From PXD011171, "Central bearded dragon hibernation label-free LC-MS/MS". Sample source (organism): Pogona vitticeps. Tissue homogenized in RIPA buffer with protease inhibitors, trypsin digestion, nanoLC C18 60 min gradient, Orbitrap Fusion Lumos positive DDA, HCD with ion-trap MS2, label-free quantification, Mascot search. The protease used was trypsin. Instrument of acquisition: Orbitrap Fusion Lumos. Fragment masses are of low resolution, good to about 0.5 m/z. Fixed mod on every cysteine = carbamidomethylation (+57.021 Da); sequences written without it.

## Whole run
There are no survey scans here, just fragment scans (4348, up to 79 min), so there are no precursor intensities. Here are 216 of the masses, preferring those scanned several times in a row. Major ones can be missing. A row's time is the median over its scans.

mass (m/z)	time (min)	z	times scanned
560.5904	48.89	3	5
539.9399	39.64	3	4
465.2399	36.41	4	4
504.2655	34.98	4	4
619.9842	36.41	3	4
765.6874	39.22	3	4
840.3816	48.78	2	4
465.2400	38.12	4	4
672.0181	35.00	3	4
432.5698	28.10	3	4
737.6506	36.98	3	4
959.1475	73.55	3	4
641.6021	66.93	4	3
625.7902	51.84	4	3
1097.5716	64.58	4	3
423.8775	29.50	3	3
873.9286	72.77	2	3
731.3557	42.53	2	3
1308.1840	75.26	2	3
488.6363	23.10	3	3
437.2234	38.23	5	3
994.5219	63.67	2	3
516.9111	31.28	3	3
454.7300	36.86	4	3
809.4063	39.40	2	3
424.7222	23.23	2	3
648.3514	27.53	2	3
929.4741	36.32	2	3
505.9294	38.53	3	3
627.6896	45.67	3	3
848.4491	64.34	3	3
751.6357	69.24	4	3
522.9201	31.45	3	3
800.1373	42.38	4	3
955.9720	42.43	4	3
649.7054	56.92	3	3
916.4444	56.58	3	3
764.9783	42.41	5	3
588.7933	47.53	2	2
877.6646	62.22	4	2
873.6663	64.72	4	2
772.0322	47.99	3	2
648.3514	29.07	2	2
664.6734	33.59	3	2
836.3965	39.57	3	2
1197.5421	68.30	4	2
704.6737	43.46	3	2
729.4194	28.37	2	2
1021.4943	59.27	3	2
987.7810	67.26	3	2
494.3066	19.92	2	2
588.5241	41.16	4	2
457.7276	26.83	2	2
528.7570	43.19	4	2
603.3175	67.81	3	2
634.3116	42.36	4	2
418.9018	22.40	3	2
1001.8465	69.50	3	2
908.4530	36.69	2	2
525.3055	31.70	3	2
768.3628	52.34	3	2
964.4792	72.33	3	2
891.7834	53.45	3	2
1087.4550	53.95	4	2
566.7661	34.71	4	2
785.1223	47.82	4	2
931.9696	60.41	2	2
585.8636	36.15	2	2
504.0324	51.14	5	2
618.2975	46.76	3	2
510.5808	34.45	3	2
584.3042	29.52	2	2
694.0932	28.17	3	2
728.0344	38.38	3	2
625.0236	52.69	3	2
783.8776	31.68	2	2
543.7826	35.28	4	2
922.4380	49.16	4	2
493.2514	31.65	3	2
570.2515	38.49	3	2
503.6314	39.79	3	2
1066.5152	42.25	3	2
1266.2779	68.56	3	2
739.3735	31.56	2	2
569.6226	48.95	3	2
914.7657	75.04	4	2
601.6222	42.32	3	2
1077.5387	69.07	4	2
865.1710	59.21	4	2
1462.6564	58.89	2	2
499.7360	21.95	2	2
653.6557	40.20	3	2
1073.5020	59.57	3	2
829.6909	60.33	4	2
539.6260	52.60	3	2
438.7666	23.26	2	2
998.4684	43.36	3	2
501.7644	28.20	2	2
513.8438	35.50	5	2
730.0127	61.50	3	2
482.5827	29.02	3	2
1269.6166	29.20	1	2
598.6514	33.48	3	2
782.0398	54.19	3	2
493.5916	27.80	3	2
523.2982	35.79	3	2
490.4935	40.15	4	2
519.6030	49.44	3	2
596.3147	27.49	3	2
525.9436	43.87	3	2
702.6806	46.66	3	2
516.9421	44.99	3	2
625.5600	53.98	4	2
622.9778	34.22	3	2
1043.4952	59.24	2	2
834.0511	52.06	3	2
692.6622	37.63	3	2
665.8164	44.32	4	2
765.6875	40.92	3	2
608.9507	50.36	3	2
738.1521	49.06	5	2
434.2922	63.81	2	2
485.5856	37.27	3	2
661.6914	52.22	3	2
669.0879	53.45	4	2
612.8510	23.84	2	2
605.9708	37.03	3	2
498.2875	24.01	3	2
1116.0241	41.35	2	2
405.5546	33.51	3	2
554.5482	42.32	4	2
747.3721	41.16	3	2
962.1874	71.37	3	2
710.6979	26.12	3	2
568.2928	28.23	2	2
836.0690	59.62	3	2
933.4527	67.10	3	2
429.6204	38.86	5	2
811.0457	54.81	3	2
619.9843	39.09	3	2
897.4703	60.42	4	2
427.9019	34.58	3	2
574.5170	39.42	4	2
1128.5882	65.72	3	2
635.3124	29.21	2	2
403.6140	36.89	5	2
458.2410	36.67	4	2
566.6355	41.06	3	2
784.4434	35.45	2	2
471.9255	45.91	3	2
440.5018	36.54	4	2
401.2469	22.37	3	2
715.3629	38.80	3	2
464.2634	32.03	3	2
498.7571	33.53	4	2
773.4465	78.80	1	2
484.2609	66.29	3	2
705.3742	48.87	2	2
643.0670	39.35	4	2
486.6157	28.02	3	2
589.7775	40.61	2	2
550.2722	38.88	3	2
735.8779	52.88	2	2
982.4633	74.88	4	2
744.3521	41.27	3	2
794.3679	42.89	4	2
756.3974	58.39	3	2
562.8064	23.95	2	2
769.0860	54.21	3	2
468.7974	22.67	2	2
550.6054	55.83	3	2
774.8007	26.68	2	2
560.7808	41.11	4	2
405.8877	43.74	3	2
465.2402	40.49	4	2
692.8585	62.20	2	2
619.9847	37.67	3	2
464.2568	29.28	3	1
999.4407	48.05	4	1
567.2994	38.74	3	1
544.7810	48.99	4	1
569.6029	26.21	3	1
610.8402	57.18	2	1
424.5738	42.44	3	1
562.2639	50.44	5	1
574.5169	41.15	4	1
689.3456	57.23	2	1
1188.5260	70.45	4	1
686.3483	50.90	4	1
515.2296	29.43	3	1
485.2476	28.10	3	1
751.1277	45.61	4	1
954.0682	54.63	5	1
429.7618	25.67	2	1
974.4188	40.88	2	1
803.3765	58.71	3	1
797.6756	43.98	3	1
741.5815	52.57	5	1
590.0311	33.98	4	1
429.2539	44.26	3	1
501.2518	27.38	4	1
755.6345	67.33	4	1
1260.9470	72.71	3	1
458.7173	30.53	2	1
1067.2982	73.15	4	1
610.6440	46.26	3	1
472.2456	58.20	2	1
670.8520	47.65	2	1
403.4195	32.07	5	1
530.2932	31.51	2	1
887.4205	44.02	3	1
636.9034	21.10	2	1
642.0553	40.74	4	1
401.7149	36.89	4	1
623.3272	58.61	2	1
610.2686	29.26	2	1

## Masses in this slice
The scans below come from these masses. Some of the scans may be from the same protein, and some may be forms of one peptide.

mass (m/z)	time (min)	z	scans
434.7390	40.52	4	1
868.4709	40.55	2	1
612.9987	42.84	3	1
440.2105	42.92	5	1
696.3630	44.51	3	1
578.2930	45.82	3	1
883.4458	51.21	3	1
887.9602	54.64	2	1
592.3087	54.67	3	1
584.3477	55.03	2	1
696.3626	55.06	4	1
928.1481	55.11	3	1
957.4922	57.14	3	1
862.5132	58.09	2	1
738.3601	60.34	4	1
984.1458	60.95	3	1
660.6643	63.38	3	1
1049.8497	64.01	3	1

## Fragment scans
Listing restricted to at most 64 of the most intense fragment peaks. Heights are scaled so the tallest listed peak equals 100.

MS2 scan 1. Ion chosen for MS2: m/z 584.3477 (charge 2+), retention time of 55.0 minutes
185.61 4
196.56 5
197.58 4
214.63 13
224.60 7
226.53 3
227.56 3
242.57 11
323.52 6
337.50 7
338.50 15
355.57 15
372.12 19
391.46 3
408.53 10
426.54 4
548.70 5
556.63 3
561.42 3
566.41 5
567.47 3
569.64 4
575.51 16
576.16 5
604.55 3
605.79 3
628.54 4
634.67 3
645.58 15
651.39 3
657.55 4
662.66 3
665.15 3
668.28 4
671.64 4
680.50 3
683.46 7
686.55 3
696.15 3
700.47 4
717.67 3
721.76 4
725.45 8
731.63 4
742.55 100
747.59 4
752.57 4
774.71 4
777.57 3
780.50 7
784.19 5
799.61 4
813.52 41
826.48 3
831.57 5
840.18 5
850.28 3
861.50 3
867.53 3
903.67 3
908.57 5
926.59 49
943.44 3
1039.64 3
ID: QLLAPPPLYR
Match confidence: 99%
Protein: Heat shock protein beta-7-like (LOC110089830, A0A6J0V9B7)
Assigned peaks:
y6 742.55
y8 926.59
y7 813.52
y6^2+ 372.12
parent-H2O^2+ 575.51
y2 or b3-NH3 338.50
y5 645.58
b3 355.57
a2 214.63
b2 242.57
b4-H2O 408.53
b3-H2O 337.50
y4 548.70
y5-NH3 628.54
b4 426.54
b7 717.67

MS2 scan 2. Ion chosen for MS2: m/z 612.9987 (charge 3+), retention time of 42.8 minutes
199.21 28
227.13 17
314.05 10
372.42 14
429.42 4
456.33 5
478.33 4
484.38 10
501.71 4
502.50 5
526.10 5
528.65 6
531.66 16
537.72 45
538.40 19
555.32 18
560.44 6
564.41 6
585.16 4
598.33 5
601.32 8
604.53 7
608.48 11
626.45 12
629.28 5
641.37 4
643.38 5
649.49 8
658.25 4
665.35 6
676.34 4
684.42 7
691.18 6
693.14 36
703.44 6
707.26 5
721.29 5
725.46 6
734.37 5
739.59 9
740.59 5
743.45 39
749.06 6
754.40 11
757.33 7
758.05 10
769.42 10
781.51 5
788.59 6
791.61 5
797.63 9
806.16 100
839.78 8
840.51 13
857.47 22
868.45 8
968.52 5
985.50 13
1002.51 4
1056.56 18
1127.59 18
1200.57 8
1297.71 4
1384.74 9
ID: IIPESGLAAQNPDEVKR
Match confidence: 99%
Protein: 2-oxoglutarate dehydrogenase complex component E1 (OGDH, A0A6J0UEZ2)
Assigned peaks:
y15^2+ 806.16
y15^3+ 537.72
y6 743.45
y13^2+ 693.14
a2 199.21
y7 857.47
y10-H2O^2+ 555.32
y10 1127.59
y9 1056.56
b2 227.13
y6^2+ 372.42
y7-NH3 840.51
y8 985.50
y8-H2O^2+ 484.38
y13 1384.74
y12^2+ 649.49
y14^2+ 757.33
y10^2+ 564.41
y6-H2O 725.46
y5-NH3 629.28
y8-NH3 968.52
b8 781.51
y12 1297.71
y7^2+ 429.42

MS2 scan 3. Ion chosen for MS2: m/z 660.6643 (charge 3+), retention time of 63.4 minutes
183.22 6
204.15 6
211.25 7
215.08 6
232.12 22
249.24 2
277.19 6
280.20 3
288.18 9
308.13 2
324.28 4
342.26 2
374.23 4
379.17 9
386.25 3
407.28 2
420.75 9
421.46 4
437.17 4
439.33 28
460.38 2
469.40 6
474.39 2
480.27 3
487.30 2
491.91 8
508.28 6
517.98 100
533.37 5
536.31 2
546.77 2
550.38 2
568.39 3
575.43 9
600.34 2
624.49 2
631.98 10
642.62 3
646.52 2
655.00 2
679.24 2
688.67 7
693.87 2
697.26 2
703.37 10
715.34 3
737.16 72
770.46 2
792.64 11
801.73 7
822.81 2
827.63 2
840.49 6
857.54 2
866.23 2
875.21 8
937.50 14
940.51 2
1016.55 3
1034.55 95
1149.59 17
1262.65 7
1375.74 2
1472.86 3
ID: ACFEPLLDPPHGIFGPGR
Match confidence: 98%
Protein: Heat shock protein beta-7-like (LOC110089830, A0A6J0V9B7)
Assigned peaks:
y10^2+ 517.98
y10 1034.55
y14^2+ 737.16
y2 or b2 232.12
y11 1149.59
y9 937.50
y15-H2O^2+ 792.64
y12^2+ 631.98
y7 703.37
b3 379.17
y8^2+ 420.75
y11^2+ 575.43
y14^3+ 491.91
y16^2+ or b16^2+ 875.21
y12 1262.65
y15^2+ 801.73
y13^2+ 688.67
b4 508.28
y9^2+ 469.40
y8 840.49
a2 204.15
y5 533.37
y4 386.25
a4 480.27
b13-H2O^2+ 715.34
y14 1472.86
y13 1375.74
y6 646.52

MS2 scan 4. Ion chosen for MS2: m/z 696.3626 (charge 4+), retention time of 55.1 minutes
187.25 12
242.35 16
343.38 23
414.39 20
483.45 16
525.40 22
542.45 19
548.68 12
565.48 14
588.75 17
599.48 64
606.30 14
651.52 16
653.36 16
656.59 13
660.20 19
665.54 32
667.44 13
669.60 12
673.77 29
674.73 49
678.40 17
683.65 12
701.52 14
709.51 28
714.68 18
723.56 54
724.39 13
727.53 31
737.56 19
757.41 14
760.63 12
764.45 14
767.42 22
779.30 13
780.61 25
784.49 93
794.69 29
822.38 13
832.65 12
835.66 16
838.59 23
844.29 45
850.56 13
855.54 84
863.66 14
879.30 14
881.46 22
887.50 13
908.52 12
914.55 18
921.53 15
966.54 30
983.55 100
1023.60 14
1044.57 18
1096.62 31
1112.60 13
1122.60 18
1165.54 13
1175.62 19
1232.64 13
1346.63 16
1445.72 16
ID: AGIPAQEVKEVYMGNVIQAGQGQAPAR
Match confidence: 99%
Protein: acetyl-CoA C-acetyltransferase (ACAT1, A0A6J0UHU2)
Assigned peaks:
y10 983.55
y8 784.49
y9 855.54
y6 599.48
b16^2+ 844.29
y11 1096.62
y7 727.53
b15^2+ 794.69
y3 343.38
y9-NH3 838.59
y5-NH3 525.40
y4 414.39
y5 542.45
b14^2+ 737.56
b3 242.35
b10 1023.60
b7 667.44

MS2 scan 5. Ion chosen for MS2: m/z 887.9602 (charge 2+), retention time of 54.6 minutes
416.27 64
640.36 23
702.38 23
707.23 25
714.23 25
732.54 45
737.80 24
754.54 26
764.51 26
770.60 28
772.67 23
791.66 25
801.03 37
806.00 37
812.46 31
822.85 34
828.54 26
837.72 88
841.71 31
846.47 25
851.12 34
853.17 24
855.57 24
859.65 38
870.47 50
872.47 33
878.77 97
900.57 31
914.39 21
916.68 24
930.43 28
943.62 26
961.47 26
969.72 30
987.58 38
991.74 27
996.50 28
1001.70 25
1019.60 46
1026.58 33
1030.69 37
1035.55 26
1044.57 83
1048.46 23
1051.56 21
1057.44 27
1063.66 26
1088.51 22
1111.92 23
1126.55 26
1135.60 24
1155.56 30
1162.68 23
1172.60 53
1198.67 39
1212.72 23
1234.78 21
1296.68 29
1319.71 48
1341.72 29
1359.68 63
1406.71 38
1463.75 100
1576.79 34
ID: TPIGSFQGSLFSHPATK
Match confidence: 99%
Protein: acetyl-CoA C-acetyltransferase (ACAT1, A0A6J0UHU2)
Assigned peaks:
y14 1463.75
parent-H2O^2+ 878.77
y16^2+ 837.72
y10 1044.57
y4 416.27
b13 1359.68
y11 1172.60
y12 1319.71
y14^2+ 732.54
y9 987.58
y13 1406.71
y15 1576.79
y8 900.57
b13-H2O 1341.72
y16-H2O^2+ 828.54
b15^2+ 764.51
b7-NH3 714.23
b11 1135.60
y6 640.36

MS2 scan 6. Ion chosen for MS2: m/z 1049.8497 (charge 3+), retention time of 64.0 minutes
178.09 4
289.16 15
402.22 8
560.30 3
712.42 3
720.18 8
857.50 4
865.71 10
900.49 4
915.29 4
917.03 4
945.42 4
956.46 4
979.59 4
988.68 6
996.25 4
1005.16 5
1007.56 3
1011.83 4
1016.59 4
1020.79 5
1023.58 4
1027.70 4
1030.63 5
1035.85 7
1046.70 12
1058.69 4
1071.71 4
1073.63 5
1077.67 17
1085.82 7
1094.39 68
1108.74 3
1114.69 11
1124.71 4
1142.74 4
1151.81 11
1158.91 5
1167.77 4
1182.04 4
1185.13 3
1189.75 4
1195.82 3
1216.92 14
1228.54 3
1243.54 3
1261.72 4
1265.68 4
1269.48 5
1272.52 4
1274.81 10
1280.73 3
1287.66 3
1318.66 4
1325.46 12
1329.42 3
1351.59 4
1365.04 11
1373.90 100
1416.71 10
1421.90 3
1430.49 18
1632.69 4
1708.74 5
ID: CQLPTDMDPLSVSCSLNDSGQLIITARR
Match confidence: 90%
Protein: Heat shock protein beta-7-like (LOC110089830, A0A6J0V9B7)
Assigned peaks:
y25^2+ or b25^2+ 1373.90
y20^2+ 1094.39
y26^2+ 1430.49
b2 289.16
y22^2+ 1216.92
y24^2+ 1325.46
y10 1114.69
y21^2+ 1151.81
y23^2+ 1274.81
a13 1416.71
y3 or b3 402.22
y21-H2O^2+ 1142.74
y23-H2O^2+ 1265.68
y9 1027.70
y6-NH3 712.42

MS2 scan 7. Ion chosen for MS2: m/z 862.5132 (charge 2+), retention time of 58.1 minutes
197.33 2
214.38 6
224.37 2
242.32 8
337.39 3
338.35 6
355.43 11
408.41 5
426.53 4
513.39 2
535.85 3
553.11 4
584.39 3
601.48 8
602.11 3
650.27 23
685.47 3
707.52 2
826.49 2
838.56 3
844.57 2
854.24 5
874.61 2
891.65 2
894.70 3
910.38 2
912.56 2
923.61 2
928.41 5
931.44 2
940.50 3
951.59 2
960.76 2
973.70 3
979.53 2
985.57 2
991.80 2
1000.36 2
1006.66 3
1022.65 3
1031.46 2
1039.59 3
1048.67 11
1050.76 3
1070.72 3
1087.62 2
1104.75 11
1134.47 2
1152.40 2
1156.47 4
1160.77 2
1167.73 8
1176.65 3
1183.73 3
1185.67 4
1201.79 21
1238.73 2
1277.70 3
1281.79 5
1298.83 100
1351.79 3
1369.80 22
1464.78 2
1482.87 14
Compared with scan 1, this peptide measures about 556.33 Da heavier. Shared peaks include scan 1's b3 and b4. Shifted by that mass, divided by the ion's charge: scan 1's y4 to 1104.75 (y9 here), y5 to 1201.79 (y10 here), y6 to 1298.83 (y11 here), y6^2+ to 650.27 (y11^2+ here), y7 to 1369.80 (y12 here).
ID: QLLAPPPLYRSEVKL
Match confidence: 90%
Protein: Heat shock protein beta-7-like (LOC110089830, A0A6J0V9B7)
Assigned peaks:
y11 1298.83
y11^2+ 650.27
y12 1369.80
y10 1201.79
y13 1482.87
b3 355.43
y9 1104.75
y10^2+ 601.48
b3-NH3 338.35
a2 214.38
y11-NH3 1281.79
b4-H2O 408.41
b4 426.53
y9^2+ 553.11
b3-H2O 337.39
y12^2+ 685.47
y12-H2O 1351.79
y7 894.70
y10-H2O 1183.73
y9-NH3 1087.62
b2-H2O 224.37

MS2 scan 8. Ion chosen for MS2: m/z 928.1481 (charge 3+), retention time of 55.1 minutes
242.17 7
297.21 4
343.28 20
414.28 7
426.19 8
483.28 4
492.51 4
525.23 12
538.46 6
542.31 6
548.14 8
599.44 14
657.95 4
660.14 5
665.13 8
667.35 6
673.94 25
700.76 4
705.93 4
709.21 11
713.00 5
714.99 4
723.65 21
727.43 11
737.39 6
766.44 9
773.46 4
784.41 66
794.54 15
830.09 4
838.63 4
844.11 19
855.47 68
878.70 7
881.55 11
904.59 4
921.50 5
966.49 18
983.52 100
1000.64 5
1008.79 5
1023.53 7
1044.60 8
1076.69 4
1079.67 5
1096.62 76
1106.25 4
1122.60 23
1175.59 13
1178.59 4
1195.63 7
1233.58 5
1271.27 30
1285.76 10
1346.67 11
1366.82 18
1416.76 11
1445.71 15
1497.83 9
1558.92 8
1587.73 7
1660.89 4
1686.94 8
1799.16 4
The same neutral mass as scan 4, in a different charge state and at about the same time. The peaks in common include that scan's y4, y5, y6, y7, y8, y9, y10 and y11.
ID: AGIPAQEVKEVYMGNVIQAGQGQAPAR
Match confidence: 99%
Protein: acetyl-CoA C-acetyltransferase (ACAT1, A0A6J0UHU2)
Assigned peaks:
y10 983.52
y11 1096.62
y9 855.47
y8 784.41
y24^2+ 1271.27
b11 1122.60
y3 343.28
b16^2+ 844.11
y14 1366.82
y10-NH3 966.49
b15^2+ 794.54
y6 599.44
y5-NH3 525.23
y7 727.43
b13 1416.76
b13^2+ 709.21
b12 1285.76
b8 766.44
y15 1497.83
b16 1686.94
b15 1587.73
y12 1195.63
y4 414.28
b10 1023.53
b3 242.17
b7 667.35
y5 542.31
b14^2+ 737.39
b6 538.46
y11-NH3 1079.67
y16 1660.89
y26^3+ 904.59
y10^2+ 492.51

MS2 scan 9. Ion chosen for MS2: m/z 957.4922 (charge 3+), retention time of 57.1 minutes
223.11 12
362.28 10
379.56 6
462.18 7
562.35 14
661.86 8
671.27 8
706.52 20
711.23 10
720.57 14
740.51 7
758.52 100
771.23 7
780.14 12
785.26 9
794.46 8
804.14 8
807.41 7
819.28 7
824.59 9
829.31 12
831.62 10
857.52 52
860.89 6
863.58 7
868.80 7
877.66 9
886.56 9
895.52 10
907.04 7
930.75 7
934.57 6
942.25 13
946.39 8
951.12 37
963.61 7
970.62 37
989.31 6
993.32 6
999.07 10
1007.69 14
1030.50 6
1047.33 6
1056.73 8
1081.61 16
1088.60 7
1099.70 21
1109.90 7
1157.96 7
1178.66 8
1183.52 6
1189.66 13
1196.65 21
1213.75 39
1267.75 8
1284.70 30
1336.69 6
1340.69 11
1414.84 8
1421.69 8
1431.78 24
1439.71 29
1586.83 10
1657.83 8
ID: SYTKSKEAWDSGVFANEIVPVTVSQK
Match confidence: 99%
Protein: acetyl-CoA C-acetyltransferase (ACAT1, A0A6J0UHU2)
Assigned peaks:
y7 758.52
y8 857.52
y11 1213.75
y9 970.62
b17^2+ 951.12
y12 1284.70
b13 1439.71
y13 1431.78
y10 1099.70
b10 1196.65
b9 1081.61
b18^2+ 1007.69
y5 562.35
b13^2+ 720.57
b17-H2O^2+ 942.25
b15^2+ or y16-H2O^2+ 829.31
a2 223.11
b12 1340.69
b8 or y17^2+ 895.52
b14 1586.83
y3 362.28
b7 824.59
b16^2+ or y17-H2O^2+ 886.56
b16-H2O^2+ 877.66
b10-H2O 1178.66
b15 1657.83
y12-NH3 1267.75
y13-NH3 1414.84
b13-H2O 1421.69
b7-NH3 807.41
y7-H2O 740.51
y20^2+ 1088.60

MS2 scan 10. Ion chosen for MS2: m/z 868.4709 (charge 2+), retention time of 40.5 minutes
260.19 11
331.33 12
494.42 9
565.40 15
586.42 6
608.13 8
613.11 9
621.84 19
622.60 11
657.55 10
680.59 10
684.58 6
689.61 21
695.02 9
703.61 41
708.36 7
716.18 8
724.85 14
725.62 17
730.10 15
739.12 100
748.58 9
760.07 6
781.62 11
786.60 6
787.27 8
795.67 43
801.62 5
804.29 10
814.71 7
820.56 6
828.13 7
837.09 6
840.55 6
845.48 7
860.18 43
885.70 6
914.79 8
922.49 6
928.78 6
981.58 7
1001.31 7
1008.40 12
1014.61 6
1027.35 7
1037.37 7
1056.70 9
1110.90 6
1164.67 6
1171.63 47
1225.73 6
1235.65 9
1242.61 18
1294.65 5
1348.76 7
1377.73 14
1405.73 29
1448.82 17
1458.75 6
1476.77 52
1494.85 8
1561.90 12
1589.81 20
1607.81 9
ID: KLSISRENQDAYAIK
Match confidence: 99%
Protein: acetyl-CoA C-acetyltransferase (ACAT1, A0A6J0UHU2)
Assigned peaks:
b13^2+ or y13-H2O^2+ 739.12
b13 1476.77
b10 1171.63
b14^2+ or y14-H2O^2+ 795.67
b12^2+ 703.61
b12 1405.73
b14 1589.81
b11^2+ 621.84
b11 1242.61
y5 565.40
a12 1377.73
y3 331.33
a14 1561.90
y2 260.19
a6 657.55
b9 1056.70
y14 1607.81
y4 494.42
y13 1494.85
y8 922.49
b10^2+ 586.42
b13-H2O 1458.75
b11-NH3 1225.73
y11 1294.65

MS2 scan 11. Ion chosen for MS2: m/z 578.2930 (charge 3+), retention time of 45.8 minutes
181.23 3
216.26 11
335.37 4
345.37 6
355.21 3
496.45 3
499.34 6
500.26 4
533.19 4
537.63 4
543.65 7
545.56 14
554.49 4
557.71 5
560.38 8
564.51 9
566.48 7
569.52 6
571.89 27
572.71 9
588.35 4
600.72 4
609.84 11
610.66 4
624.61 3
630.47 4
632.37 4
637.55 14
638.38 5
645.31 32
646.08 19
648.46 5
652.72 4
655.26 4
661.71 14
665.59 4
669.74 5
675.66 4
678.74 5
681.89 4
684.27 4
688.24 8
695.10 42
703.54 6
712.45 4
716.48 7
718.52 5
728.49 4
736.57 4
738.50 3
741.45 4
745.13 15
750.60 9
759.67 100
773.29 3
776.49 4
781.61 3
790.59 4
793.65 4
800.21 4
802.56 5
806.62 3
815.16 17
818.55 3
ID: SQEVAEGSRVLLECR
Match confidence: 90%
Protein: Palladin isoform X1 (PALLD, A0A6J0UMC5)
Assigned peaks:
y13^2+ 759.67
y12^2+ 695.10
y11^2+ 645.31
y9^2+ 545.56
y10^2+ 609.84
b2 216.26
y13-H2O^2+ 750.60
y4-NH3 560.38

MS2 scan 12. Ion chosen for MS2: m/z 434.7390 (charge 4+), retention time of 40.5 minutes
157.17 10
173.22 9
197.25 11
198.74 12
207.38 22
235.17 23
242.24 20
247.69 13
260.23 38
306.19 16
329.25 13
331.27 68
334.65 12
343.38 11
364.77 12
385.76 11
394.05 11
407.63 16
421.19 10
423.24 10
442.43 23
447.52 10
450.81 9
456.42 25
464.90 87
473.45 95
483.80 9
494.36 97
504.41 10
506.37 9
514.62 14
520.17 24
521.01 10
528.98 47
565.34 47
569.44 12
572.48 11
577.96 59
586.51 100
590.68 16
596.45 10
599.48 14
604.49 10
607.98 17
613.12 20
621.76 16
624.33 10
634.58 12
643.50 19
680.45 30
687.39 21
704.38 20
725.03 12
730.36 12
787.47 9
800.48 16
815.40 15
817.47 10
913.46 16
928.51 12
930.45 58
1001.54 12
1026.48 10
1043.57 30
Same neutral mass as scan 10, at another charge and at about the same time. Recurring here: scan 10's b10^2+, y2, y3, y4 and y5.
ID: KLSISRENQDAYAIK
Match confidence: 99%
Protein: acetyl-CoA C-acetyltransferase (ACAT1, A0A6J0UHU2)
Assigned peaks:
b10^2+ 586.51
y4 494.36
b8^2+ 464.90
y3 331.27
b9^2+ 528.98
y5 565.34
y2 260.23
y6 680.45
b4 442.43
b2 242.24
y12^2+ 704.38
b3 329.25
y4^2+ 247.69
b8 928.51
b6^2+ 343.38
y10^2+ 604.49

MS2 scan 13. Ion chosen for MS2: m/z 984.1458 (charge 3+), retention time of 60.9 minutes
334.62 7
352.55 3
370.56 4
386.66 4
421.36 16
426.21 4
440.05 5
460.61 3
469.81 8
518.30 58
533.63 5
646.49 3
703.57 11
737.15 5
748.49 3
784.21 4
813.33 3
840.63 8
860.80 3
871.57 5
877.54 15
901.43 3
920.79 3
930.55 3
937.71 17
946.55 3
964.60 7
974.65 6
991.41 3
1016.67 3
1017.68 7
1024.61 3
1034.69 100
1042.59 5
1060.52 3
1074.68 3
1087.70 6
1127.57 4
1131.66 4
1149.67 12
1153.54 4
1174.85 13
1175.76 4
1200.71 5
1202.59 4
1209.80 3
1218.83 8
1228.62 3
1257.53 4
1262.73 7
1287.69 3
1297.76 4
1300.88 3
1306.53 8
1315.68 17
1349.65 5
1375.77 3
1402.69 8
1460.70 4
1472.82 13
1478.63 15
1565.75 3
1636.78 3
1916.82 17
Compared with scan 3, this peptide measures about 970.44 Da heavier. The peaks in common include scan 3's y8, y9, y10, y11, y12, y13, y14 and y14^2+. Moved by the same mass: scan 3's b3 to 1349.65 (b12 here), b4 to 1478.63 (b13 here).
ID: YSTYSPSGKACFEPLLDPPHGIFGPGR
Match confidence: 99%
Protein: Heat shock protein beta-7-like (LOC110089830, A0A6J0V9B7)
Assigned peaks:
y10 1034.69
y9 937.71
b17 1916.82
b13 1478.63
y14 1472.82
y22^2+ or a11 1174.85
y11 1149.67
y7 703.57
y23^2+ 1218.83
y8 840.63
y12 1262.73
y10-NH3 1017.68
b22-H2O^2+ 1200.71
y14^2+ 737.15
b12 1349.65
b10 1042.59
y11-H2O 1131.66
b13-H2O 1460.70
b11 1202.59
y13 1375.77
b10-H2O 1024.61
y10-H2O 1016.67
y6 646.49

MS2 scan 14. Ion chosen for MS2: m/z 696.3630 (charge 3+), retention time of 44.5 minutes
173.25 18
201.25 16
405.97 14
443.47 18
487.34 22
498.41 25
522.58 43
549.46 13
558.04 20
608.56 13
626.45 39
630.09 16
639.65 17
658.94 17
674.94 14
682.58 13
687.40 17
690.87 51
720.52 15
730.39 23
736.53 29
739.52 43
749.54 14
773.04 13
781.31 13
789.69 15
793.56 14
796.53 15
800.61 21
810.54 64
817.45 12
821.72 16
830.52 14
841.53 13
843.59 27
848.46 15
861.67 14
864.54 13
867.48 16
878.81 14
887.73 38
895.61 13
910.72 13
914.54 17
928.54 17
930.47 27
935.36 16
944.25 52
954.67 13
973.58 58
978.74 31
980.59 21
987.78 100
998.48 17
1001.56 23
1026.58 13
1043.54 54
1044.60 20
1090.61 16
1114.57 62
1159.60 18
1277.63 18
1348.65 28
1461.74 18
ID: LSISRENQDAYAIKSYTK
Match confidence: 99%
Protein: acetyl-CoA C-acetyltransferase (ACAT1, A0A6J0UHU2)
Assigned peaks:
y17^2+ 987.78
y7 810.54
b10 1114.57
y8 973.58
b9 1043.54
y16^2+ 944.25
b9^2+ 522.58
y6 739.52
y5 626.45
y15^2+ 887.73
y17-H2O^2+ 978.74
b12 1348.65
y4 498.41
y8^2+ 487.34
b7 800.61
b10^2+ 558.04
a2 173.25
y10 1159.60
b11 1277.63
b13 1461.74
y17^3+ 658.94
b8 928.54
b11^2+ 639.65
b2 201.25
b12^2+ 674.94
y7^2+ 405.97
y9-H2O or b9-NH3 1026.58

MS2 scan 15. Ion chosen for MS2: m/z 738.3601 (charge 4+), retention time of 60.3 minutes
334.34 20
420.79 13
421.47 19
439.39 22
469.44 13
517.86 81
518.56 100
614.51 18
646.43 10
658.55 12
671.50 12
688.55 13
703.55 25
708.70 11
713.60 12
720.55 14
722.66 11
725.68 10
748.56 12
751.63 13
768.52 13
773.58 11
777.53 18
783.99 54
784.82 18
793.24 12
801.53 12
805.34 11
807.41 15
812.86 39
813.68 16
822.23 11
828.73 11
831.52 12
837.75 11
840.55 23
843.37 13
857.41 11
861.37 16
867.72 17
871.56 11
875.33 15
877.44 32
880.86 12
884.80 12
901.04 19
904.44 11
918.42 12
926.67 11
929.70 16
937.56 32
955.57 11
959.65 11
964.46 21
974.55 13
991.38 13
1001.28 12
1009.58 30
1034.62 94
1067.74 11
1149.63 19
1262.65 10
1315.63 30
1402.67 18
The same neutral mass as scan 13, at another charge. Shared peaks include scan 13's y6, y8, y9, y10, y11 and y12.
ID: YSTYSPSGKACFEPLLDPPHGIFGPGR
Match confidence: 99%
Protein: Heat shock protein beta-7-like (LOC110089830, A0A6J0V9B7)
Assigned peaks:
y10 1034.62
y10^2+ 517.86
y22^3+ 783.99
y23^3+ 812.86
y9 937.56
y7 or y19^3+ 703.55
y8 840.55
y11 1149.63
y13^2+ 688.55
y9^2+ 469.44
b8 843.37
y8^2+ 420.79
y15^2+ 801.53
y12 1262.65
y6 646.43

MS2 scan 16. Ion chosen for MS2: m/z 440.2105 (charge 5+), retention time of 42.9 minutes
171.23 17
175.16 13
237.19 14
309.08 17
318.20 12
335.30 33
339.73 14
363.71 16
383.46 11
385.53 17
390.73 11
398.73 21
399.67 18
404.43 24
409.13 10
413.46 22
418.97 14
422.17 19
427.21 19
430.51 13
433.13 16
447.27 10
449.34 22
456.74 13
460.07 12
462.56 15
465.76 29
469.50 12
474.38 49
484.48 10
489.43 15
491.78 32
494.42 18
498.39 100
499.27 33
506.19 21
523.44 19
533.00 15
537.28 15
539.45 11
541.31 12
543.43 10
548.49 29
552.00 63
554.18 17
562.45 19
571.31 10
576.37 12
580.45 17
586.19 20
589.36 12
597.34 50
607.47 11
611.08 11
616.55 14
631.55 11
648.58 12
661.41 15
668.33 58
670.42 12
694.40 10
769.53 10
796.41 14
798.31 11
ID: no peptide assigned

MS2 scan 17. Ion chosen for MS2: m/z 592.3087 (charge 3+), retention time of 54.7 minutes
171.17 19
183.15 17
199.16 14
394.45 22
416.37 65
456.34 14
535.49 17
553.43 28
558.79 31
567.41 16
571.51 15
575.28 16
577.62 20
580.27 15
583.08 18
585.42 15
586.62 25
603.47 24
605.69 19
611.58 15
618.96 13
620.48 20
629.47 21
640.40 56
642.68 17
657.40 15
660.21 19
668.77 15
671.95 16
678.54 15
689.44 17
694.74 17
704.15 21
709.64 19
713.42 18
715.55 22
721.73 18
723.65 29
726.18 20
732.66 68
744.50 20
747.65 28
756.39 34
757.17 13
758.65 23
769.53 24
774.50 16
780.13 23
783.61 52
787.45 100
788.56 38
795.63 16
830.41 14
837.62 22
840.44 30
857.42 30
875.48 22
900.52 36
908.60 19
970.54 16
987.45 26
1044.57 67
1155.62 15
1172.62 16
Same neutral mass as scan 5, in a different charge state and at about the same time. The peaks in common include scan 5's y4, y6, y8, y9, y10, y11, y14^2+ and y16^2+.
ID: TPIGSFQGSLFSHPATK
Match confidence: 99%
Protein: acetyl-CoA C-acetyltransferase (ACAT1, A0A6J0UHU2)
Assigned peaks:
y7 787.45
y14^2+ 732.66
y10 1044.57
y4 416.37
y6 640.40
y7 iso1 788.56
y8 900.52
y16^3+ 558.79
b9-H2O 857.42
y5 553.43
y9 987.45
y15-H2O^2+ 780.13
y16^2+ 837.62
y7^2+ 394.45
b9 875.48
y13^2+ 704.15
a2 171.17
b7-H2O 713.42
b10-H2O or y9-NH3 970.54
y11 1172.62
b6-H2O 585.42
y11-NH3 1155.62
b2 199.16
b5 456.34

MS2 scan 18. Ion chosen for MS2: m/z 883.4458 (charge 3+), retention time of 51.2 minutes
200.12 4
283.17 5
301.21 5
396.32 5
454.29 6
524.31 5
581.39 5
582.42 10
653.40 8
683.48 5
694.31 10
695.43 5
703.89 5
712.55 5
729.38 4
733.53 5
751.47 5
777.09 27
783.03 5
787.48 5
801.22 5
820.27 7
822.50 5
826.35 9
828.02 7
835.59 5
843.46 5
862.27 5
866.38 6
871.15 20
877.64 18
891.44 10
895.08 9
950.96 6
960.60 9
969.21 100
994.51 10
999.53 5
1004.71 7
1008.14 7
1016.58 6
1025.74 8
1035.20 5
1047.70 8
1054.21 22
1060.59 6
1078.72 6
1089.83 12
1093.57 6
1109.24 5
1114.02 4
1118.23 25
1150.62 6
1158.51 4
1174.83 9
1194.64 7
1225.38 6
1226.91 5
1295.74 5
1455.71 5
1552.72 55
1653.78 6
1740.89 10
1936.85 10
ID: QATLGAGLPVSTPCTTVNKVCASGMK
Match confidence: 99%
Protein: acetyl-CoA C-acetyltransferase (ACAT1, A0A6J0UHU2)
Assigned peaks:
y18^2+ 969.21
y14 1552.72
y14^2+ 777.09
y22^2+ 1118.23
y20^2+ 1054.21
y16^2+ 871.15
parent-H2O^3+ 877.64
y21^2+ 1089.83
b10-NH3 891.44
b8-H2O 694.31
y9 994.51
b7-NH3 582.42
y18 1936.85
y16 1740.89
y23^2+ 1174.83
y19^2+ 1025.74
y6 653.40
y11 1194.64
y24^2+ 1225.38
y15 1653.78
b5-NH3 454.29
y19-H2O^2+ 1016.58
y10 1093.57
b8 712.55
b6-H2O 524.31
b3-H2O 283.17
y12 1295.74
b4-H2O 396.32
y13 1455.71
b3 301.21
y22-H2O^2+ 1109.24
b22^2+ 1114.02
b2 200.12

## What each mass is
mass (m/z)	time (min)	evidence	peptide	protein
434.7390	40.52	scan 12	KLSISRENQDAYAIK	ACAT1
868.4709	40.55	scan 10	KLSISRENQDAYAIK	ACAT1
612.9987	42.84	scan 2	IIPESGLAAQNPDEVKR	OGDH
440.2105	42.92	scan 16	not assigned	-
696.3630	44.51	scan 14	LSISRENQDAYAIKSYTK	ACAT1
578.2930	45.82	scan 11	SQEVAEGSRVLLECR	PALLD
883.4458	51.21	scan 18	QATLGAGLPVSTPCTTVNKVCASGMK	ACAT1
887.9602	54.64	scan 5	TPIGSFQGSLFSHPATK	ACAT1
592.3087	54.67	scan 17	TPIGSFQGSLFSHPATK	ACAT1
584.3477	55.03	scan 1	QLLAPPPLYR	Heat shock protein beta-7-like (A0A6J0V9B7)
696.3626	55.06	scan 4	AGIPAQEVKEVYMGNVIQAGQGQAPAR	ACAT1
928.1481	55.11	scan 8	AGIPAQEVKEVYMGNVIQAGQGQAPAR	ACAT1
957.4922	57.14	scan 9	SYTKSKEAWDSGVFANEIVPVTVSQK	ACAT1
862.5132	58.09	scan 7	QLLAPPPLYRSEVKL	Heat shock protein beta-7-like (A0A6J0V9B7)
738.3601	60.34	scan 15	YSTYSPSGKACFEPLLDPPHGIFGPGR	Heat shock protein beta-7-like (A0A6J0V9B7)
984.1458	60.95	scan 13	YSTYSPSGKACFEPLLDPPHGIFGPGR	Heat shock protein beta-7-like (A0A6J0V9B7)
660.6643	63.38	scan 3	ACFEPLLDPPHGIFGPGR	Heat shock protein beta-7-like (A0A6J0V9B7)
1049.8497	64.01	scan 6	CQLPTDMDPLSVSCSLNDSGQLIITARR	Heat shock protein beta-7-like (A0A6J0V9B7)

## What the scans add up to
- Scans 1, 3, 6, 7, 13 and 15: 5 peptides of Heat shock protein beta-7-like (LOC110089830, A0A6J0V9B7). These scans cover residues 16-42 and 117-159 of its 159 residues.
- Scans 4, 5, 8, 9, 10, 12, 14, 17 and 18: 6 peptides of acetyl-CoA C-acetyltransferase (ACAT1, A0A6J0UHU2). These scans cover residues 39-55, 68-120 and 192-232 of its 416 residues.